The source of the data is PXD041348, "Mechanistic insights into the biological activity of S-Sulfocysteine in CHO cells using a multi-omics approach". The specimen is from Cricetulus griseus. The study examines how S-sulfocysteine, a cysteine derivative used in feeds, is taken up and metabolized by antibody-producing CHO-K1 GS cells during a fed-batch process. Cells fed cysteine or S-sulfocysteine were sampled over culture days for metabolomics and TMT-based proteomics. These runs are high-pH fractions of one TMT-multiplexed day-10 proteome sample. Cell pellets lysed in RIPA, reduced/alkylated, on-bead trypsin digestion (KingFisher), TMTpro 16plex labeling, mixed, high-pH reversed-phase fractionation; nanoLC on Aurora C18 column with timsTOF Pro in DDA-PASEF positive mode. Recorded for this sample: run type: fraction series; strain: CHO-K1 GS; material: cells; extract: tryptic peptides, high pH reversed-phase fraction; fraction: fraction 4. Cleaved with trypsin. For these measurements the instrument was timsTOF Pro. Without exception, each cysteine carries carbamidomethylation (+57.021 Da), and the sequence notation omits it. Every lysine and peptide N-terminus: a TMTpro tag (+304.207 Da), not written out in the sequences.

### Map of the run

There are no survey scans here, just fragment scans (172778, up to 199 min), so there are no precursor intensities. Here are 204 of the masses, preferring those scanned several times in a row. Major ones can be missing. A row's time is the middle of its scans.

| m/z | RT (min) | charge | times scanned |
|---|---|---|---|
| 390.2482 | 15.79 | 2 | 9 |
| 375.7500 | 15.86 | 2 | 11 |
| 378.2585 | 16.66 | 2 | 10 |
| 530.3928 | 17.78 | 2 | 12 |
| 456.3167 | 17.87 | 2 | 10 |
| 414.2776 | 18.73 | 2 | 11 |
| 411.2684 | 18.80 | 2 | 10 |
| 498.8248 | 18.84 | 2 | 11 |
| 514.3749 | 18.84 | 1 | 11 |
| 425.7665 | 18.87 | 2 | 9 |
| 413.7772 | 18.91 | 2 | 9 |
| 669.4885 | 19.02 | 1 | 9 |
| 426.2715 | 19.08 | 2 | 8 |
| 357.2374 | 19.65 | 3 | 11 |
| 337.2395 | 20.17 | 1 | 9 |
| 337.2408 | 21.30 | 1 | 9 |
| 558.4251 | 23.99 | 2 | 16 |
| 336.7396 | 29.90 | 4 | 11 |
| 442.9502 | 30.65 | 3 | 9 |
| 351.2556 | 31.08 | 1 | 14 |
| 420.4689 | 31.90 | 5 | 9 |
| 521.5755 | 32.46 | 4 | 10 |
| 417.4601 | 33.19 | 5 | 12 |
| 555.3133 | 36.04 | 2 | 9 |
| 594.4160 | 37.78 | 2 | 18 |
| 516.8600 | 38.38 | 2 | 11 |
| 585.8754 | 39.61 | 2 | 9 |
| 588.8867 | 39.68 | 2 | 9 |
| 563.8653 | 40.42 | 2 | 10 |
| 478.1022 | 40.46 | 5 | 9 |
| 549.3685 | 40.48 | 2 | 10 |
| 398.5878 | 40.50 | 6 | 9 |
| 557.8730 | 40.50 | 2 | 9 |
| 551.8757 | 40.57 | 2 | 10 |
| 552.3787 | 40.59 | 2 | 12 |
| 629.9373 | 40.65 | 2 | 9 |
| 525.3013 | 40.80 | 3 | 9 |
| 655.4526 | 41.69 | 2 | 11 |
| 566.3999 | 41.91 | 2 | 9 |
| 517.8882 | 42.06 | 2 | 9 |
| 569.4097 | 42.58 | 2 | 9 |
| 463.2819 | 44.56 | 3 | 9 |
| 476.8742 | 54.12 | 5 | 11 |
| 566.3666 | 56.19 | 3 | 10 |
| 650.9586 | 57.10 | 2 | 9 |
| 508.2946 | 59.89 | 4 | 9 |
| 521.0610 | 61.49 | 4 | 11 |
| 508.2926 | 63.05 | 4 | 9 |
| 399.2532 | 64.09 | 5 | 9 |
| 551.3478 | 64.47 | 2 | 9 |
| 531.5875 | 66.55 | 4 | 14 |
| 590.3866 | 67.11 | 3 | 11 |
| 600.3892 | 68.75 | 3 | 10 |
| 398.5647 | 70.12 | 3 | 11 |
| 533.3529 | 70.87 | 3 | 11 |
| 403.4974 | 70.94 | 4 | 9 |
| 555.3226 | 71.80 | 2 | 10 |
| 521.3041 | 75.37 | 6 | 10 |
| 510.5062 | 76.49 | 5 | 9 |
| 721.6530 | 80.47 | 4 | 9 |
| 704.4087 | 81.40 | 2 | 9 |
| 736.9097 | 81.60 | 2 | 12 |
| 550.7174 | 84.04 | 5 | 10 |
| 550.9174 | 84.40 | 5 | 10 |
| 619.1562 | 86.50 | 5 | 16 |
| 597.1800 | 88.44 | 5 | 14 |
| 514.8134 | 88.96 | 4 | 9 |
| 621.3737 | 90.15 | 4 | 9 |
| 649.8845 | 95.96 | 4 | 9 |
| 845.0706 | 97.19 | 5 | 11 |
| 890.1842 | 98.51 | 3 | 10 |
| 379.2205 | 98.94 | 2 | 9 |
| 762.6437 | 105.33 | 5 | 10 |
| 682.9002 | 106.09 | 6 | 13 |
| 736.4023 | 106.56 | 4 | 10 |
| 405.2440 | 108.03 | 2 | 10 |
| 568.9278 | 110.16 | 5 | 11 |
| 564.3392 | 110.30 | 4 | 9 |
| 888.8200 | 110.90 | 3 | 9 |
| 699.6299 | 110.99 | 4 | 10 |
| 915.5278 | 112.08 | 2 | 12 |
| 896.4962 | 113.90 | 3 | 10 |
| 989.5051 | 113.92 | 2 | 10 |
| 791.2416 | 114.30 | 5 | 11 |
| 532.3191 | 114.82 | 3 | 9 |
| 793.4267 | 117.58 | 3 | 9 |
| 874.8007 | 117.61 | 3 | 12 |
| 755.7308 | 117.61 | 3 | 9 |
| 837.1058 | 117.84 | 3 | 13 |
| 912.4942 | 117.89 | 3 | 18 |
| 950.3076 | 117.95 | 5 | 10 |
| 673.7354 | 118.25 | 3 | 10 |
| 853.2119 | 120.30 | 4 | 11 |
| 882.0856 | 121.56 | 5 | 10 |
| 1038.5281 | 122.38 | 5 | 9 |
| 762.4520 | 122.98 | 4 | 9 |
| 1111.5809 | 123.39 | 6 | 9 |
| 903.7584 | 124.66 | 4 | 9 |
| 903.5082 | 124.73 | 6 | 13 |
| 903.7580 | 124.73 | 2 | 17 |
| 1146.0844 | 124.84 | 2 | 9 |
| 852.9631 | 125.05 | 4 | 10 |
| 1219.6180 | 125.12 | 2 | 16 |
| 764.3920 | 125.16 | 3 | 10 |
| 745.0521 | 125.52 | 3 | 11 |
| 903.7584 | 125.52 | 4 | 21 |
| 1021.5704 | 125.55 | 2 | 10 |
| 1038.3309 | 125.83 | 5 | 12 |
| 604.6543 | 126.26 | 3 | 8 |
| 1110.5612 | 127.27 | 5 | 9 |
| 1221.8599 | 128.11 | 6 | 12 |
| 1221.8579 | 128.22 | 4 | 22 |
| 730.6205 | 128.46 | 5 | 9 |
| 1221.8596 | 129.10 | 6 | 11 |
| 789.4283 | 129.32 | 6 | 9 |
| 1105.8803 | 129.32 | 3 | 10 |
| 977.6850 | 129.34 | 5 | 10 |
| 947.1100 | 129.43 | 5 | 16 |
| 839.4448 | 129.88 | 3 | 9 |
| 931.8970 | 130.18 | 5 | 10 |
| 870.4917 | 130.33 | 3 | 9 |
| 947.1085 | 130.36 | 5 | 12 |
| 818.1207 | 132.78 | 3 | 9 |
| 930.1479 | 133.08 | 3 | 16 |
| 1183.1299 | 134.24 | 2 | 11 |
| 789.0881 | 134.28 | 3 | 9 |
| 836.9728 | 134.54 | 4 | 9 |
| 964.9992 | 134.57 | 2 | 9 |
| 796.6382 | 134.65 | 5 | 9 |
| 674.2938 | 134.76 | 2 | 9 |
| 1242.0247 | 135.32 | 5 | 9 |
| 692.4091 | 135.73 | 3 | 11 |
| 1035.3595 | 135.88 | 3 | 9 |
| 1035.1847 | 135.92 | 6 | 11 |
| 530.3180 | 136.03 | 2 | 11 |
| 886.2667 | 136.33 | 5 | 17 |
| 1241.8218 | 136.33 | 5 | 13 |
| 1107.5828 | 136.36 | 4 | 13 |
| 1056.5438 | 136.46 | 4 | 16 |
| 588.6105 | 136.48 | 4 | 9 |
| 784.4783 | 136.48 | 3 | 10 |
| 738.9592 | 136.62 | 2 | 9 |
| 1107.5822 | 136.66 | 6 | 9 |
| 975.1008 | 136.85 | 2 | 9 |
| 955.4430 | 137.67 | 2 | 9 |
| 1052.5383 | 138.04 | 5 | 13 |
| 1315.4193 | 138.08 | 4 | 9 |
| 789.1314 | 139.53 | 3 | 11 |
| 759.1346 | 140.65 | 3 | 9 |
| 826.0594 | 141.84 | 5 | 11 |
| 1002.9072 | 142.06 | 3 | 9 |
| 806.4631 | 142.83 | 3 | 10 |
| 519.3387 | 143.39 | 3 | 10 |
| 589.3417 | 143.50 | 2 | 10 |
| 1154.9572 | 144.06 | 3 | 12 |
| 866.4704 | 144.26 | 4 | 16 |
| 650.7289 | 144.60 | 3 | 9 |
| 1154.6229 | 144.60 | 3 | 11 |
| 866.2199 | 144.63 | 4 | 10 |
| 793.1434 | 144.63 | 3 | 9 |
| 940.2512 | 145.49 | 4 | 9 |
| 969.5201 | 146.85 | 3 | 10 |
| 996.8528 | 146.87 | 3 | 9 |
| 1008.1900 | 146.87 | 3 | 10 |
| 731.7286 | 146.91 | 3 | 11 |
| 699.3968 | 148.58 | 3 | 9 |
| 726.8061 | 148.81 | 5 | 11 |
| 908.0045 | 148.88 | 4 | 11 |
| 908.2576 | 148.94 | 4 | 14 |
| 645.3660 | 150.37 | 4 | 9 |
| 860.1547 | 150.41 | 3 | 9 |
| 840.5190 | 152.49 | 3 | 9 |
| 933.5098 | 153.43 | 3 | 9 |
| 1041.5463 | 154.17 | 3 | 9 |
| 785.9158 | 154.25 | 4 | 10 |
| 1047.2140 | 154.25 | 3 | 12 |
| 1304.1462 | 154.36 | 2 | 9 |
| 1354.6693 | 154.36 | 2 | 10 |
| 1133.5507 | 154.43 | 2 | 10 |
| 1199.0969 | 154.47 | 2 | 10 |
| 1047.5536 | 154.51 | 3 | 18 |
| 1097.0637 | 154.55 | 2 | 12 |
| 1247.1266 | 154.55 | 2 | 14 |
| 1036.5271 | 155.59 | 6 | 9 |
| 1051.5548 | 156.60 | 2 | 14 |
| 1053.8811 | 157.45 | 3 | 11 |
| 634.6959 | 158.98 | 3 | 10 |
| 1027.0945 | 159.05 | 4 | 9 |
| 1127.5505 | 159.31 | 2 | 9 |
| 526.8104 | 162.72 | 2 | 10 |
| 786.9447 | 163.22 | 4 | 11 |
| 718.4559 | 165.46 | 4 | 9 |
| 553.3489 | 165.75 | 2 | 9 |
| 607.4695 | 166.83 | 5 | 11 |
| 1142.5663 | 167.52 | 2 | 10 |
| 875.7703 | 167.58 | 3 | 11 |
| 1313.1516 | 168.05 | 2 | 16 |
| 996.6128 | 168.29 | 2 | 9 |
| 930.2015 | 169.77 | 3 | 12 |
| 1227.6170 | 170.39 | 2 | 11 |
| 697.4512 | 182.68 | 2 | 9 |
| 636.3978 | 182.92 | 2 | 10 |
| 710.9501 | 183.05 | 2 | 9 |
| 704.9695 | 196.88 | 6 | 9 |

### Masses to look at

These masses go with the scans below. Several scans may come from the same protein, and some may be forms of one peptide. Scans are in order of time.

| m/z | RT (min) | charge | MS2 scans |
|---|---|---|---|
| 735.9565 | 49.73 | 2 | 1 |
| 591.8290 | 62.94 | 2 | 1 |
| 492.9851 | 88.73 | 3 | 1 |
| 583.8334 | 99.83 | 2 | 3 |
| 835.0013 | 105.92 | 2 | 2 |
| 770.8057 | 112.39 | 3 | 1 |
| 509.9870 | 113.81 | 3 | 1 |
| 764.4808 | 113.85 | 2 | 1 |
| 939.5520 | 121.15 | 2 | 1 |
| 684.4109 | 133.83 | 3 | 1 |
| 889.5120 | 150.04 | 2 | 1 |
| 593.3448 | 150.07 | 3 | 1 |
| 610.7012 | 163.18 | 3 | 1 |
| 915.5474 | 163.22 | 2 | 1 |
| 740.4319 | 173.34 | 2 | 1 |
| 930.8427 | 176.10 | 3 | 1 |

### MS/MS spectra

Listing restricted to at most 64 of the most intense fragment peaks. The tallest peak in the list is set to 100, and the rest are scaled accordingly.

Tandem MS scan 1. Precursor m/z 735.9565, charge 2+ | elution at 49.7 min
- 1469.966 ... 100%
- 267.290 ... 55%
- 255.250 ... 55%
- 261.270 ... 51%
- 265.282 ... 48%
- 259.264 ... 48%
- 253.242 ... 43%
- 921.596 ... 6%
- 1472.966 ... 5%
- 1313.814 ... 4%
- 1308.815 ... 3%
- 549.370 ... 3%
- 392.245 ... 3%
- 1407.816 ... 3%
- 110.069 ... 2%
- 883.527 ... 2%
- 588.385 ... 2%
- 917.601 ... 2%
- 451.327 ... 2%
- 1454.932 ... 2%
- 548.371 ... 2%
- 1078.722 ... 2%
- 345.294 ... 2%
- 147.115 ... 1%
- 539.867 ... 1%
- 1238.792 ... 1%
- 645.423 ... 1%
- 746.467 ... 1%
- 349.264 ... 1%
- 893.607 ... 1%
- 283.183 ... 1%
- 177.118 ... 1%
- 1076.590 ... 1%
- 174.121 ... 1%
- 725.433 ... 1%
Annotation:
* 110.069 = H immonium
* 588.385 = y2
* 645.423 = b3
* 725.433 = y3
* 746.467 = b4
* 883.527 = b5
Assignment: LLNTHHK (90%)
From: MIR motif containing protein (H671_4g11732, A0A061I947)

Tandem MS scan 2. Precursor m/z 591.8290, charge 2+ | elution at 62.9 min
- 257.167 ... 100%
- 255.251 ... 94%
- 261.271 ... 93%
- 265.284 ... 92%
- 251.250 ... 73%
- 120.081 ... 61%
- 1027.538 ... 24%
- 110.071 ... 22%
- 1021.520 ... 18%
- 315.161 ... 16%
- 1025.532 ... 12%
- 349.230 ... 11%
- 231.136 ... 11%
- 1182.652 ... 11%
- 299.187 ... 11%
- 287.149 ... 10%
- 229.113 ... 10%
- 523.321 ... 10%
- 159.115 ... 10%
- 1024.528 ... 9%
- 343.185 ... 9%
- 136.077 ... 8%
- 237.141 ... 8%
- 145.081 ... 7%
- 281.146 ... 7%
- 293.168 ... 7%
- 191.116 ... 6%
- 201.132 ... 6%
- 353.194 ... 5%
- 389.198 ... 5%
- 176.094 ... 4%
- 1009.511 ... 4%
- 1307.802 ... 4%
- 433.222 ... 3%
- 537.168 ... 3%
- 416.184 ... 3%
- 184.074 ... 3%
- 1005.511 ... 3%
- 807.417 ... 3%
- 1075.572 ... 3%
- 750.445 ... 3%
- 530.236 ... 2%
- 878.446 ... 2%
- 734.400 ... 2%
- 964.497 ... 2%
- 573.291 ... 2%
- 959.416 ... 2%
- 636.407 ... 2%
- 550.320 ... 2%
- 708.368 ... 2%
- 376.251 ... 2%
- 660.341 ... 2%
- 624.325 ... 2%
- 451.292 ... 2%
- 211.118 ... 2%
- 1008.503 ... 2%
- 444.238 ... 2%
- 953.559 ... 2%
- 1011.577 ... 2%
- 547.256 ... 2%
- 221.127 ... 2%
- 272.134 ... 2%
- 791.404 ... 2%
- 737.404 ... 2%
Annotation:
* 120.081 = F immonium
* 376.251 = b1
* 416.184 = y4-NH3
* 433.222 = y4
* 523.321 = b2
* 530.236 = y5-NH3
* 547.256 = y5
* 636.407 = b3
* 660.341 = y6
* 750.445 = b4
* 807.417 = y7
* 1182.652 = prec
Assignment: AFLNNGSR (90%)
From: SMEK homolog 1 (Ppp4r3a, A0A9J7G324)

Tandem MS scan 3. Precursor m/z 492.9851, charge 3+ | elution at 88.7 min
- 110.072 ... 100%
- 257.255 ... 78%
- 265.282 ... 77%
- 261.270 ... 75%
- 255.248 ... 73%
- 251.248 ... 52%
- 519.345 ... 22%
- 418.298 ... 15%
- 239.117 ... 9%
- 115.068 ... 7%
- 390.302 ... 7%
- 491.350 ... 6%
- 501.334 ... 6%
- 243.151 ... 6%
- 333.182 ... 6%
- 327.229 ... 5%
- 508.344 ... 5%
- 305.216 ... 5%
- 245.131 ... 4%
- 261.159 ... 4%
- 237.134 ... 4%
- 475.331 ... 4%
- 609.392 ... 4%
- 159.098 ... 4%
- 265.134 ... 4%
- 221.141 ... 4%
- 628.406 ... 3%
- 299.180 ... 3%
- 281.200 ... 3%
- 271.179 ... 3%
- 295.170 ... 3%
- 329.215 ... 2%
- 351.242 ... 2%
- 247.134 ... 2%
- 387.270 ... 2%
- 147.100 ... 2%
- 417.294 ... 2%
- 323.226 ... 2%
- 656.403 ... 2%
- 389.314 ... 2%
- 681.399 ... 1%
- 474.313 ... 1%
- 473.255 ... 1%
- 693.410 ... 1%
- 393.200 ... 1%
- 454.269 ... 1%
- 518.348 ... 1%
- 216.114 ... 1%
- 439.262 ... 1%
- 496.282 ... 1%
Annotation:
* 110.072 = H immonium
* 305.216 = tag ion
* 390.302 = a1
* 418.298 = b1
* 491.350 = a2
* 501.334 = b2-H2O
* 508.344 = y2
* 519.345 = b2
* 609.392 = y3
* 628.406 = a3
* 656.403 = b3
Assignment: LTHVLTGK (95%)
From: MIR motif containing protein (H671_4g11732, A0A061I947)

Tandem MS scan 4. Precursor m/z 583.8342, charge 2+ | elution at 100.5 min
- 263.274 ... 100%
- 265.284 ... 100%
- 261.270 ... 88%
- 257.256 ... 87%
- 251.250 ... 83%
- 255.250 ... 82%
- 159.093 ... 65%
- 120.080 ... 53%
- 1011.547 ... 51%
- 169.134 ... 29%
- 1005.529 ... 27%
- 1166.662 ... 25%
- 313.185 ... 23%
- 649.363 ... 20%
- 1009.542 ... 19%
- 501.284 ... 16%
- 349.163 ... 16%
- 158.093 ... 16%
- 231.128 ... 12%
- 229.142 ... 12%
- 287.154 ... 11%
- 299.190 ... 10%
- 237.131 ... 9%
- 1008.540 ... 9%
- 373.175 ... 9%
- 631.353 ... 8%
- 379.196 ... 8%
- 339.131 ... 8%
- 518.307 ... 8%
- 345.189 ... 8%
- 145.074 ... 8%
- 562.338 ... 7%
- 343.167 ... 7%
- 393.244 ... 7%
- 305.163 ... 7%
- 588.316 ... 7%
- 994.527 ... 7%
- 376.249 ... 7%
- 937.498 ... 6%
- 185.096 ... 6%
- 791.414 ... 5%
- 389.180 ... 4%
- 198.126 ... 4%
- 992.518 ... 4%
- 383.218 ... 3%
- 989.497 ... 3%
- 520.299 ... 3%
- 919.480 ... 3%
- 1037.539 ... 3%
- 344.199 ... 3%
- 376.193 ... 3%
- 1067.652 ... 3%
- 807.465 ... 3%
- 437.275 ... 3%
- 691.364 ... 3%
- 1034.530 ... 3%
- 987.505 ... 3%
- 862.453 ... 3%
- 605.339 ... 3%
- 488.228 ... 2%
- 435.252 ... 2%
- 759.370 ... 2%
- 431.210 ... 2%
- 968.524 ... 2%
Annotation:
* 120.080 = F immonium
* 158.093 = y1-NH3
* 159.093 = W immonium
* 305.163 = y2-NH3
* 376.249 = b1
* 501.284 = y4-NH3
* 518.307 = y4
* 562.338 = b2
* 588.316 = y5-NH3
* 605.339 = y5
* 631.353 = b3-H2O
* 649.363 = b3
* 791.414 = y6
* 1166.662 = prec
Assignment: AWSPVFR (90%)
From: Translation initiation factor eIF2B subunit epsilon (A0A8C2LPW1)

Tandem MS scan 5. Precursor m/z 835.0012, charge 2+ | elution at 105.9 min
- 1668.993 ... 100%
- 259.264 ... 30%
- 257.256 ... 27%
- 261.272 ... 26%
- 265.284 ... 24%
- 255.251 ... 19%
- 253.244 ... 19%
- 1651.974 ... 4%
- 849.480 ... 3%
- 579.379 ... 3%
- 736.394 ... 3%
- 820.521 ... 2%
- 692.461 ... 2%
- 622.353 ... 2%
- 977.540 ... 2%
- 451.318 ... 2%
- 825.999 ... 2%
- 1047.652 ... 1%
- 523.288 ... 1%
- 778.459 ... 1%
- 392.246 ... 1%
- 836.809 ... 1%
Annotation:
* 392.246 = b1
* 451.318 = y1
* 523.288 = b2
* 579.379 = y2
* 622.353 = b3
* 692.461 = y3
* 736.394 = b4
* 820.521 = y4
* 825.999 = prec-H2O^2
* 849.480 = b5
* 977.540 = b6
* 1047.652 = y6
* 1668.993 = prec
Assignment: SMVNLQIQK (90%)
From: CDGSH iron-sulfur domain-containing protein 2 (Cisd1, A0A9J7J643)

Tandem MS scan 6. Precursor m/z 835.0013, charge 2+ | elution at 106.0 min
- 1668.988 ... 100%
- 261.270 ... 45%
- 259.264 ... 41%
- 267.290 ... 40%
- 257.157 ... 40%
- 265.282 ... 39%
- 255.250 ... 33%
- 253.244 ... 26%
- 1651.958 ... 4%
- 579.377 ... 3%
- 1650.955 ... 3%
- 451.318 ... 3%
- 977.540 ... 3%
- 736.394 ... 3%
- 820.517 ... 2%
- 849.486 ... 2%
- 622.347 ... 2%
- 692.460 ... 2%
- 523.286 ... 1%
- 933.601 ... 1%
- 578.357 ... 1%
Same precursor as scan 5 and at about the same time. The peaks in common include scan 5's b3, b4, b5, b6, y1, y2, y3 and y4.
Annotation:
* 451.318 = y1
* 523.286 = b2
* 579.377 = y2
* 622.347 = b3
* 692.460 = y3
* 736.394 = b4
* 820.517 = y4
* 849.486 = b5
* 933.601 = y5
* 977.540 = b6
* 1668.988 = prec
Assignment: SMVNLQIQK (90%)
From: CDGSH iron-sulfur domain-containing protein 2 (Cisd1, A0A9J7J643)

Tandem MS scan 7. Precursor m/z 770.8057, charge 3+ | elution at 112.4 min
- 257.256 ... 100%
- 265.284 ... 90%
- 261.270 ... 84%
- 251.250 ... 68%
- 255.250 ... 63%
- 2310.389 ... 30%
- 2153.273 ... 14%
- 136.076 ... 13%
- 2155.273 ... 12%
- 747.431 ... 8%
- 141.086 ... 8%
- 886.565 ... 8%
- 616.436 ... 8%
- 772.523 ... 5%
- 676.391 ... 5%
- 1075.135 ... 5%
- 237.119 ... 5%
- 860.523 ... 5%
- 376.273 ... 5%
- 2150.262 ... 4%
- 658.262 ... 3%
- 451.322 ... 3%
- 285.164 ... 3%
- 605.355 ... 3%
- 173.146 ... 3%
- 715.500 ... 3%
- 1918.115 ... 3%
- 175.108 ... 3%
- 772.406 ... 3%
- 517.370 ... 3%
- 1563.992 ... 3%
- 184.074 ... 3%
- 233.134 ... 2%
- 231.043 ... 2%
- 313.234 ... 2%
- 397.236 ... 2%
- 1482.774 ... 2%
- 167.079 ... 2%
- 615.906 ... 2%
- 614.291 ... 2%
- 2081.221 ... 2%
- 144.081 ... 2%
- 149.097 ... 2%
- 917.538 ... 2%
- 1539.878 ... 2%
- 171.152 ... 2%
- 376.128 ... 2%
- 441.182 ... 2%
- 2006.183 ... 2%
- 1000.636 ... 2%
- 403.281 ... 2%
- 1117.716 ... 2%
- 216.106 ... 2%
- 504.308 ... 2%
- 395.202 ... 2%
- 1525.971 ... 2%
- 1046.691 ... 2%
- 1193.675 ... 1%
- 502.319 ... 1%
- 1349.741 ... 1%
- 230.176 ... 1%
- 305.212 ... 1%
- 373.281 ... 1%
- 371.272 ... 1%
Annotation:
* 136.076 = Y immonium
* 305.212 = tag ion
* 451.322 = y1
* 504.308 = b3
* 605.355 = b4
* 615.906 = y5^2
* 676.391 = b5
* 747.431 = b6
* 860.523 = b7
* 917.538 = b8
* 1046.691 = y3
* 1117.716 = y4
* 1193.675 = b10
* 1563.992 = y8
* 1918.115 = y13-NH3
* 2310.389 = prec
Assignment: AAGTAALGYLAYKK (90%)
From: CDGSH iron-sulfur domain-containing protein 2 (Cisd1, A0A9J7J643)

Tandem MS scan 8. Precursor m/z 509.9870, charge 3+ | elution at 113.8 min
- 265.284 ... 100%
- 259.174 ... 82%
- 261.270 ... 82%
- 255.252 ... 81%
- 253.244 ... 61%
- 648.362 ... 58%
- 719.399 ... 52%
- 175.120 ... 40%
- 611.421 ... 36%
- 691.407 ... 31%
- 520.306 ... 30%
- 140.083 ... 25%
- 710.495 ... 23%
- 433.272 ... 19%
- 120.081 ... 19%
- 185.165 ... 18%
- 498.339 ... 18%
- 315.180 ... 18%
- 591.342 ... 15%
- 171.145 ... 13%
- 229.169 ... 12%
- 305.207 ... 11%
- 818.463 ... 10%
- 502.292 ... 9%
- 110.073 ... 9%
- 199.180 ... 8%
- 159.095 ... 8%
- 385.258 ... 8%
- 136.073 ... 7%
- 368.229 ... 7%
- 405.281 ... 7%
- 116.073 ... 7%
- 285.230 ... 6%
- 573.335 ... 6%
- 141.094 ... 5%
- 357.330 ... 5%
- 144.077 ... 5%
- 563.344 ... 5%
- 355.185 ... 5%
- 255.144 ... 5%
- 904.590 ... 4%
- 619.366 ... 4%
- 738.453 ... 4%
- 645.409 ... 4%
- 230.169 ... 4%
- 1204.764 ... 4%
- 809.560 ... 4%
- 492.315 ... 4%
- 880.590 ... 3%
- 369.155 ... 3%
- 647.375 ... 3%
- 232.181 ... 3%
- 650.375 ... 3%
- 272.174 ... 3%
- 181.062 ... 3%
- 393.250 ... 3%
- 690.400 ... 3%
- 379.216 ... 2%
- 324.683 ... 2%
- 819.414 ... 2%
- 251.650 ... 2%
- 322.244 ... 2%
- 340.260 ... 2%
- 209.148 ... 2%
Annotation:
* 175.120 = y1
* 255.144 = y2-NH3
* 272.174 = y2
* 340.260 = IIL internal
* 368.229 = y3-NH3
* 385.258 = y3
* 405.281 = y7^2
* 433.272 = b1
* 492.315 = a2
* 498.339 = y4
* 502.292 = b2-H2O
* 520.306 = b2
* 563.344 = a3
* 573.335 = b3-H2O
* 591.342 = b3
* 611.421 = y5
* 648.362 = b4
* 691.407 = a5
* 710.495 = y6
* 719.399 = b5
* 809.560 = y7
* 818.463 = b6
* 880.590 = y8
Assignment: QSAGAVVIILPR (99%)
From: BOS complex subunit NCLN (I79_013824, G3HSJ1)

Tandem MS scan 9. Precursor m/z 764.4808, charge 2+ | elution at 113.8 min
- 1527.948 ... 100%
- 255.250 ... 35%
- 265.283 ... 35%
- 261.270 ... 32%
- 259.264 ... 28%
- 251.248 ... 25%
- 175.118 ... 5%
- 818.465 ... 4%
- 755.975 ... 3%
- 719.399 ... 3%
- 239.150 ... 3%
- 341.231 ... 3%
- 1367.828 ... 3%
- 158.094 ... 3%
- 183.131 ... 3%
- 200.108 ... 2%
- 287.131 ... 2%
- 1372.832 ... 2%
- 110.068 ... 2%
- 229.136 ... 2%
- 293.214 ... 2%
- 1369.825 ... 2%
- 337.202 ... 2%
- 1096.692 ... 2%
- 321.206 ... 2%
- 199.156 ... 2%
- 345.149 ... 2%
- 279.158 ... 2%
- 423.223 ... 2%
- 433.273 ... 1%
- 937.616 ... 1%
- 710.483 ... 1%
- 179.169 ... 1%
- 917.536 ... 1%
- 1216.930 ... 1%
Same neutral mass as scan 8, in a different charge state and at about the same time. The peaks in common include scan 8's b1, b5, b6, y1 and y6.
Annotation:
* 158.094 = y1-NH3
* 175.118 = y1
* 433.273 = b1
* 710.483 = y6
* 719.399 = b5
* 818.465 = b6
* 917.536 = b7
* 937.616 = y9
* 1527.948 = prec
Assignment: QSAGAVVIILPR (90%)
From: BOS complex subunit NCLN (I79_013824, G3HSJ1)

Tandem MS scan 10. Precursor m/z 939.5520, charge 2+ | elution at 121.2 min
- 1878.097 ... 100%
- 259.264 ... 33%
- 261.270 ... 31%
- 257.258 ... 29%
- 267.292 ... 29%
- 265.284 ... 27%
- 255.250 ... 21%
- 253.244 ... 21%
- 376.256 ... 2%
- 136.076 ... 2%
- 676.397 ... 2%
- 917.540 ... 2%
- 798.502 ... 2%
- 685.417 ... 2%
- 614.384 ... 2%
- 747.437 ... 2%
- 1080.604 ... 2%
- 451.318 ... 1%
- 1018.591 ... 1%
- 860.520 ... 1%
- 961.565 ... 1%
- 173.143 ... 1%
Relative to scan 7, this peptide measures about 432.31 Da lighter. Recurring here: that scan's b5, b6, b7, b8 and y1. Shifted by that mass: scan 7's y3 to 614.384 (y2 here), y4 to 685.417 (y3 here).
Annotation:
* 136.076 = Y immonium
* 376.256 = b1
* 451.318 = y1
* 614.384 = y2
* 676.397 = b5
* 685.417 = y3
* 747.437 = b6
* 798.502 = y4
* 860.520 = b7
* 917.540 = b8
* 961.565 = y5
* 1018.591 = y6
* 1080.604 = b9
* 1878.097 = prec
Assignment: AAGTAALGYLAYK (90%)
From: CDGSH iron-sulfur domain-containing protein 2 (Cisd1, A0A9J7J643)

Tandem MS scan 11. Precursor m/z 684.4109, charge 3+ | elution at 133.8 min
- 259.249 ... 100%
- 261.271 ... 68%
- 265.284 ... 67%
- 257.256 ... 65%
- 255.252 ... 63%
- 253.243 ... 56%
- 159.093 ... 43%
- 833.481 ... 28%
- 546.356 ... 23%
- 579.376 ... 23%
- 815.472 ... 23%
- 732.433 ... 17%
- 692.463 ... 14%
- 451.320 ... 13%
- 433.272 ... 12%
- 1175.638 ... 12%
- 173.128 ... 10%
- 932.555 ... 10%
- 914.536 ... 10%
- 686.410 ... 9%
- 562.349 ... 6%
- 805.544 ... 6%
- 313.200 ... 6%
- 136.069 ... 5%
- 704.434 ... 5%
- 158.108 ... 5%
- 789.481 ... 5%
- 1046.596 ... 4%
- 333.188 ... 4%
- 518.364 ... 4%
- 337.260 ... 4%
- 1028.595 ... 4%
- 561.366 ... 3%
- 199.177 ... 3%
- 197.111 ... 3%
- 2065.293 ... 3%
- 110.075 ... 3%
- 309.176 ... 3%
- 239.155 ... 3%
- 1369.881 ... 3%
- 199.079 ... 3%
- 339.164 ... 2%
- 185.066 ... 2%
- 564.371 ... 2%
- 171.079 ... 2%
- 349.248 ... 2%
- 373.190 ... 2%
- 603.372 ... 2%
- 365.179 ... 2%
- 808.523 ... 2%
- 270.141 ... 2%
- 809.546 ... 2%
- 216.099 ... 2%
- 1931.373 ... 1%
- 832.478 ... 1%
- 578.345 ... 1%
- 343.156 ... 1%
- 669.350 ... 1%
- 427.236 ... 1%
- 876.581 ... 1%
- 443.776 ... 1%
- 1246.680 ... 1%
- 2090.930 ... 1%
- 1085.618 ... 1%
Annotation:
* 159.093 = W immonium
* 433.272 = b1
* 451.320 = y1
* 518.364 = a2
* 546.356 = b2
* 561.366 = y2-H2O
* 562.349 = y2-NH3
* 579.376 = y2
* 692.463 = y3
* 704.434 = a3
* 732.433 = b3
* 805.544 = y4
* 815.472 = b4-H2O
* 833.481 = b4
* 876.581 = y5
* 914.536 = b5-H2O
* 932.555 = b5
* 1028.595 = b6-H2O
* 1046.596 = b6
* 1175.638 = b7
* 1246.680 = b8
Assignment: QIWTVNEALIQK (99%)
From: Probable E3 ubiquitin-protein ligase HERC4 (Herc4, A0A8C2LZF6)

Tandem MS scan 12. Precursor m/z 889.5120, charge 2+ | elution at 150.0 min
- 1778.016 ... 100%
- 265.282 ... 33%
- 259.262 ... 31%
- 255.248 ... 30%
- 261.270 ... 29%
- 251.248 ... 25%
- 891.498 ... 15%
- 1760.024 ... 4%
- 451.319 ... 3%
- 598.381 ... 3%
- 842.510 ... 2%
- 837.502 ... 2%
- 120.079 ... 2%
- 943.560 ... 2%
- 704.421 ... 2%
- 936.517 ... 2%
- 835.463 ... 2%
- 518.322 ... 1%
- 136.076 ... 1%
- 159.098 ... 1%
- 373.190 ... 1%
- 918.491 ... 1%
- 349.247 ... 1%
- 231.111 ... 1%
Annotation:
* 120.079 = F immonium
* 451.319 = y1
* 518.322 = b2
* 598.381 = y2
* 704.421 = b4
* 835.463 = b5
* 842.510 = y4
* 918.491 = b6-H2O
* 936.517 = b6
* 943.560 = y5
* 1778.016 = prec
Assignment: NVSVMTMIFK (90%)
From: Translation initiation factor eIF2B subunit epsilon (A0A8C2LPW1)

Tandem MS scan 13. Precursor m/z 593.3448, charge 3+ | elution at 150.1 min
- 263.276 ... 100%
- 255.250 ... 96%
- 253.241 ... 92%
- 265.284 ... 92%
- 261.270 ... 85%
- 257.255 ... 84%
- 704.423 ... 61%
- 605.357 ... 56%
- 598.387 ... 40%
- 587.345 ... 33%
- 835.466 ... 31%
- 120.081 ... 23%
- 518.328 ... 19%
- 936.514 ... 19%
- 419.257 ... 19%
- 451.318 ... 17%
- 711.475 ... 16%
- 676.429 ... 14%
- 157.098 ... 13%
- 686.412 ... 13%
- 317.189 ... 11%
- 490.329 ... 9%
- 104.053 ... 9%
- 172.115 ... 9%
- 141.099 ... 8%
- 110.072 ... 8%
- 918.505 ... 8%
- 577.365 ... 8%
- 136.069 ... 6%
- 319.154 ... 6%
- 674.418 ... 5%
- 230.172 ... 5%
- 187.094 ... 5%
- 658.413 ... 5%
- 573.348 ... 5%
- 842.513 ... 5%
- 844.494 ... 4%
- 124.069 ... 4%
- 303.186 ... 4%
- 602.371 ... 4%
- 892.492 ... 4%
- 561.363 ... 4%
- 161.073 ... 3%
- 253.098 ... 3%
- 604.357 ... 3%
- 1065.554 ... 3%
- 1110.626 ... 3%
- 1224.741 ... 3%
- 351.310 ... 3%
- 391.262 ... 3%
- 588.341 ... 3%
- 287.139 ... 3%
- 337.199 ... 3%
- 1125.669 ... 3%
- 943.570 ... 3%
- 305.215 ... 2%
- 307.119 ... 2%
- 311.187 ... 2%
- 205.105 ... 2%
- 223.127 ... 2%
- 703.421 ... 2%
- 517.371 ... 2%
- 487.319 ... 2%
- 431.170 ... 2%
The same neutral mass as scan 12, in a different charge state and at about the same time. Shared peaks include that scan's b2, b4, b5, b6, y1, y2, y4 and y5.
Annotation:
* 104.053 = M immonium
* 120.081 = F immonium
* 305.215 = tag ion
* 391.262 = a1
* 419.257 = b1
* 451.318 = y1
* 490.329 = a2
* 518.328 = b2
* 577.365 = a3
* 587.345 = y7^2
* 588.341 = b3-NH3
* 598.387 = y2
* 605.357 = b3
* 676.429 = a4
* 686.412 = b4-H2O
* 704.423 = b4
* 711.475 = y3
* 835.466 = b5
* 842.513 = y4
* 918.505 = b6-H2O
* 936.514 = b6
* 943.570 = y5
Assignment: NVSVMTMIFK (99%)
From: Translation initiation factor eIF2B subunit epsilon (A0A8C2LPW1)

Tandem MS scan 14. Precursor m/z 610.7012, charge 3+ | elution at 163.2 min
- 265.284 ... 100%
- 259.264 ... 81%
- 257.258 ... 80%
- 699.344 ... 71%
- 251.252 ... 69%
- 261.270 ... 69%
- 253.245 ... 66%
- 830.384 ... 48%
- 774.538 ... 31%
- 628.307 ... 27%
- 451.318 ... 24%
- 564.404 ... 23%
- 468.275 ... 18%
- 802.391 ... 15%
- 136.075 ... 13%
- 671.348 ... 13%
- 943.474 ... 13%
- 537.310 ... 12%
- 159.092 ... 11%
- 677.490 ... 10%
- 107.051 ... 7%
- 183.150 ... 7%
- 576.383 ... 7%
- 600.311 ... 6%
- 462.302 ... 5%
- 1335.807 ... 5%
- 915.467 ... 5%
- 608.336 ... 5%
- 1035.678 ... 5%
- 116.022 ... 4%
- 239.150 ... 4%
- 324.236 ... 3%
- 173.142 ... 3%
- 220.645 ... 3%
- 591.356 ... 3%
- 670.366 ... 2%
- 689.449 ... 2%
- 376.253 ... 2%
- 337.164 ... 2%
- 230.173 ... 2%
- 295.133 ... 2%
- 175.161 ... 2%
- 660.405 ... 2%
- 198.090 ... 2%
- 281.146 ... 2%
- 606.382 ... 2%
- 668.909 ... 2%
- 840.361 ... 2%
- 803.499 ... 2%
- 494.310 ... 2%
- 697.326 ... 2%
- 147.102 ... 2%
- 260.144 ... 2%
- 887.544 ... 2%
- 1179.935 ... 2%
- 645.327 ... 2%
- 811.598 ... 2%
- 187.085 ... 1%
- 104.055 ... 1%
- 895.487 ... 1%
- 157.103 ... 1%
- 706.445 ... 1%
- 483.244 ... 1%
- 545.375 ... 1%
Annotation:
* 104.055 = M immonium
* 136.075 = Y immonium
* 451.318 = y1
* 468.275 = b1
* 564.404 = y2
* 600.311 = a2
* 628.307 = b2
* 671.348 = a3
* 677.490 = y3
* 699.344 = b3
* 774.538 = y4
* 802.391 = a4
* 830.384 = b4
* 915.467 = a5
* 943.474 = b5
Assignment: YCAMLLPLLK (99%)
From: Translation initiation factor eIF2B subunit epsilon (A0A8C2LPW1)

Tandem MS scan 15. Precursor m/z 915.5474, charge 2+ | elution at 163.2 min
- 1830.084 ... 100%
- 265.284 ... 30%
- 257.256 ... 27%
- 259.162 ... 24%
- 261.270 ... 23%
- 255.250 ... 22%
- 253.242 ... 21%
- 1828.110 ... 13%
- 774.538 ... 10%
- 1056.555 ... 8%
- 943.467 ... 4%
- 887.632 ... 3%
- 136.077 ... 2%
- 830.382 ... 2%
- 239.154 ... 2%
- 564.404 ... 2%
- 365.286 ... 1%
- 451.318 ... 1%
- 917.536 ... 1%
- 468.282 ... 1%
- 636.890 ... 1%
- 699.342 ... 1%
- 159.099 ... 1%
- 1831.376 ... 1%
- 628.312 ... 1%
Same neutral mass as scan 14, at another charge and at about the same time. The peaks in common include scan 14's b1, b2, b3, b4, b5, y1, y2 and y4.
Annotation:
* 136.077 = Y immonium
* 451.318 = y1
* 468.282 = b1
* 564.404 = y2
* 628.312 = b2
* 699.342 = b3
* 774.538 = y4
* 830.382 = b4
* 887.632 = y5
* 943.467 = b5
* 1056.555 = b6
* 1830.084 = prec
Assignment: YCAMLLPLLK (90%)
From: Translation initiation factor eIF2B subunit epsilon (A0A8C2LPW1)

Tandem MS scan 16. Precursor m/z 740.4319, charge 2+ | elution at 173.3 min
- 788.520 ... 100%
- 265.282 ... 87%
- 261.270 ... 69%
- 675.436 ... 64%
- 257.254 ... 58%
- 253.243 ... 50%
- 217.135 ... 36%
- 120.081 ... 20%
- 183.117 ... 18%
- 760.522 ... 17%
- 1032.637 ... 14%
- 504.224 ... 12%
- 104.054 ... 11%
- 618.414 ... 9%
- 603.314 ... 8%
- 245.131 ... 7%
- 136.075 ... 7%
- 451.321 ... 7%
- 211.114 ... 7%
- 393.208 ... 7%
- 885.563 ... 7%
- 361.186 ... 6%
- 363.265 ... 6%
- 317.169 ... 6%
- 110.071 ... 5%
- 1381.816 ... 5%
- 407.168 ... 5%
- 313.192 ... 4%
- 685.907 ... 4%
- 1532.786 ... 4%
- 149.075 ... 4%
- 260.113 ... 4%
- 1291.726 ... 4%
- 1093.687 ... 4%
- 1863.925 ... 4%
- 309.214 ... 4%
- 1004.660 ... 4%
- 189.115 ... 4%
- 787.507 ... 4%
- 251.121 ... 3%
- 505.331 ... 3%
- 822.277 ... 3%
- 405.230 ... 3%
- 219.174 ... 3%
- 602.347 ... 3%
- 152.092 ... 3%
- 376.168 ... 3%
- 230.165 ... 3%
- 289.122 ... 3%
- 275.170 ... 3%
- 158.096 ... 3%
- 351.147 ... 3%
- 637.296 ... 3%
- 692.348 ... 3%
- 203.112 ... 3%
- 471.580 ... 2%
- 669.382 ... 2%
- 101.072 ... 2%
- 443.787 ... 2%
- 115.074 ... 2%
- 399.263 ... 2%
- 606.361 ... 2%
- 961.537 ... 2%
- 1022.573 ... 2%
Annotation:
* 101.072 = Q immonium
* 104.054 = M immonium
* 120.081 = F immonium
* 376.168 = PFM internal
* 504.224 = PFMQ internal
* 505.331 = b2
* 618.414 = b3
* 675.436 = b4
* 692.348 = y6
* 760.522 = a5
* 788.520 = b5
* 885.563 = b6
* 1032.637 = b7
* 1291.726 = b9
Assignment: SLLGIPFMQVA (99%)
From: Probable E3 ubiquitin-protein ligase HERC4 (Herc4, A0A8C2LZF6)

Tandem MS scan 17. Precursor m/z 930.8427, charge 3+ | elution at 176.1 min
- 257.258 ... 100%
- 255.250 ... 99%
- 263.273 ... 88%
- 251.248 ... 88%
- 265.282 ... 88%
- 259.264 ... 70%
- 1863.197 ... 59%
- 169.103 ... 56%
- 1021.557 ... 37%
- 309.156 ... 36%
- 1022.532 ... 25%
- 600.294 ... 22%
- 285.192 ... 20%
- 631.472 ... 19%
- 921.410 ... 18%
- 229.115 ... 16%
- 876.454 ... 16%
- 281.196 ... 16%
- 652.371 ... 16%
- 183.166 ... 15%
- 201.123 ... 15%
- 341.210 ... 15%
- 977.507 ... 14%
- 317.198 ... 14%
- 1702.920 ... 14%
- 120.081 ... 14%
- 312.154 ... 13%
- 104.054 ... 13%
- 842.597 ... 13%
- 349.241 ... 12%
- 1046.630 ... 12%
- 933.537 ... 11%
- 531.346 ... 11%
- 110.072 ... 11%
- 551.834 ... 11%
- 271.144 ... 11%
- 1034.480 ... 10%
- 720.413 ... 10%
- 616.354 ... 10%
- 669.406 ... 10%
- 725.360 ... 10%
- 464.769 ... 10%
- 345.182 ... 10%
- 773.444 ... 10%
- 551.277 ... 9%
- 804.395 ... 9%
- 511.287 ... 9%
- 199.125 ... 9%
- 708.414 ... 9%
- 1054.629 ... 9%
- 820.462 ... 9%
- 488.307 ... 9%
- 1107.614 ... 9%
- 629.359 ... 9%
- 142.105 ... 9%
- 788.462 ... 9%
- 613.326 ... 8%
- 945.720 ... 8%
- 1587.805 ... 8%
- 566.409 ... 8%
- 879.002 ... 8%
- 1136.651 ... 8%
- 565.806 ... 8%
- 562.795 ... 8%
Annotation:
* 104.054 = M immonium
* 720.413 = b4
* 921.410 = y8
* 1021.557 = b7
* 1034.480 = y9
Assignment: TLSNMGILPALEVILGMDDTQVR (60%)
From: SMEK homolog 1 (Ppp4r3a, A0A9J7G324), if the peptide is right

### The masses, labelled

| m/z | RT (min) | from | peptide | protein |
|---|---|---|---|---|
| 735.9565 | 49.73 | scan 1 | LLNTHHK | MIR motif containing protein (A0A061I947) |
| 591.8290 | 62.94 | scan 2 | AFLNNGSR | Ppp4r3a |
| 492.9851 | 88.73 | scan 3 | LTHVLTGK | MIR motif containing protein (A0A061I947) |
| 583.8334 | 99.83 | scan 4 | AWSPVFR | Translation initiation factor eIF2B subunit epsilon (A0A8C2LPW1) |
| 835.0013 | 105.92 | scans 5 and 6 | SMVNLQIQK | Cisd1 |
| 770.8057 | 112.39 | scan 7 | AAGTAALGYLAYKK | Cisd1 |
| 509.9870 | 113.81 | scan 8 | QSAGAVVIILPR | BOS complex subunit NCLN (G3HSJ1) |
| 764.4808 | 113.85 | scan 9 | QSAGAVVIILPR | BOS complex subunit NCLN (G3HSJ1) |
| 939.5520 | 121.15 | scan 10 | AAGTAALGYLAYK | Cisd1 |
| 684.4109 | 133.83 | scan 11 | QIWTVNEALIQK | Herc4 |
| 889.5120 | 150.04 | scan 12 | NVSVMTMIFK | Translation initiation factor eIF2B subunit epsilon (A0A8C2LPW1) |
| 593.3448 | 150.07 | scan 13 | NVSVMTMIFK | Translation initiation factor eIF2B subunit epsilon (A0A8C2LPW1) |
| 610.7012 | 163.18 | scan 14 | YCAMLLPLLK | Translation initiation factor eIF2B subunit epsilon (A0A8C2LPW1) |
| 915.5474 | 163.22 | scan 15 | YCAMLLPLLK | Translation initiation factor eIF2B subunit epsilon (A0A8C2LPW1) |
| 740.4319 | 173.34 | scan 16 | SLLGIPFMQVA | Herc4 |
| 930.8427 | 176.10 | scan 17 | TLSNMGILPALEVILGMDDTQVR (uncertain) | Ppp4r3a, if the peptide is right |

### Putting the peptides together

- Scans 1 and 3: 2 peptides of MIR motif containing protein (H671_4g11732, A0A061I947). These scans cover residues 43-49 and 105-112 of its 552 residues.
- Scans 4, 12, 13, 14 and 15: 3 peptides of Translation initiation factor eIF2B subunit epsilon (A0A8C2LPW1). These scans cover residues 173-182 and 613-629 of its 717 residues.
- Scans 5, 6, 7 and 10: 3 peptides of CDGSH iron-sulfur domain-containing protein 2 (Cisd1, A0A9J7J643). These scans cover residues 74-87 and 97-105 of its 162 residues.
- Scans 11 and 16: 2 peptides of Probable E3 ubiquitin-protein ligase HERC4 (Herc4, A0A8C2LZF6). These scans cover residues 186-196 and 398-409 of its 1057 residues.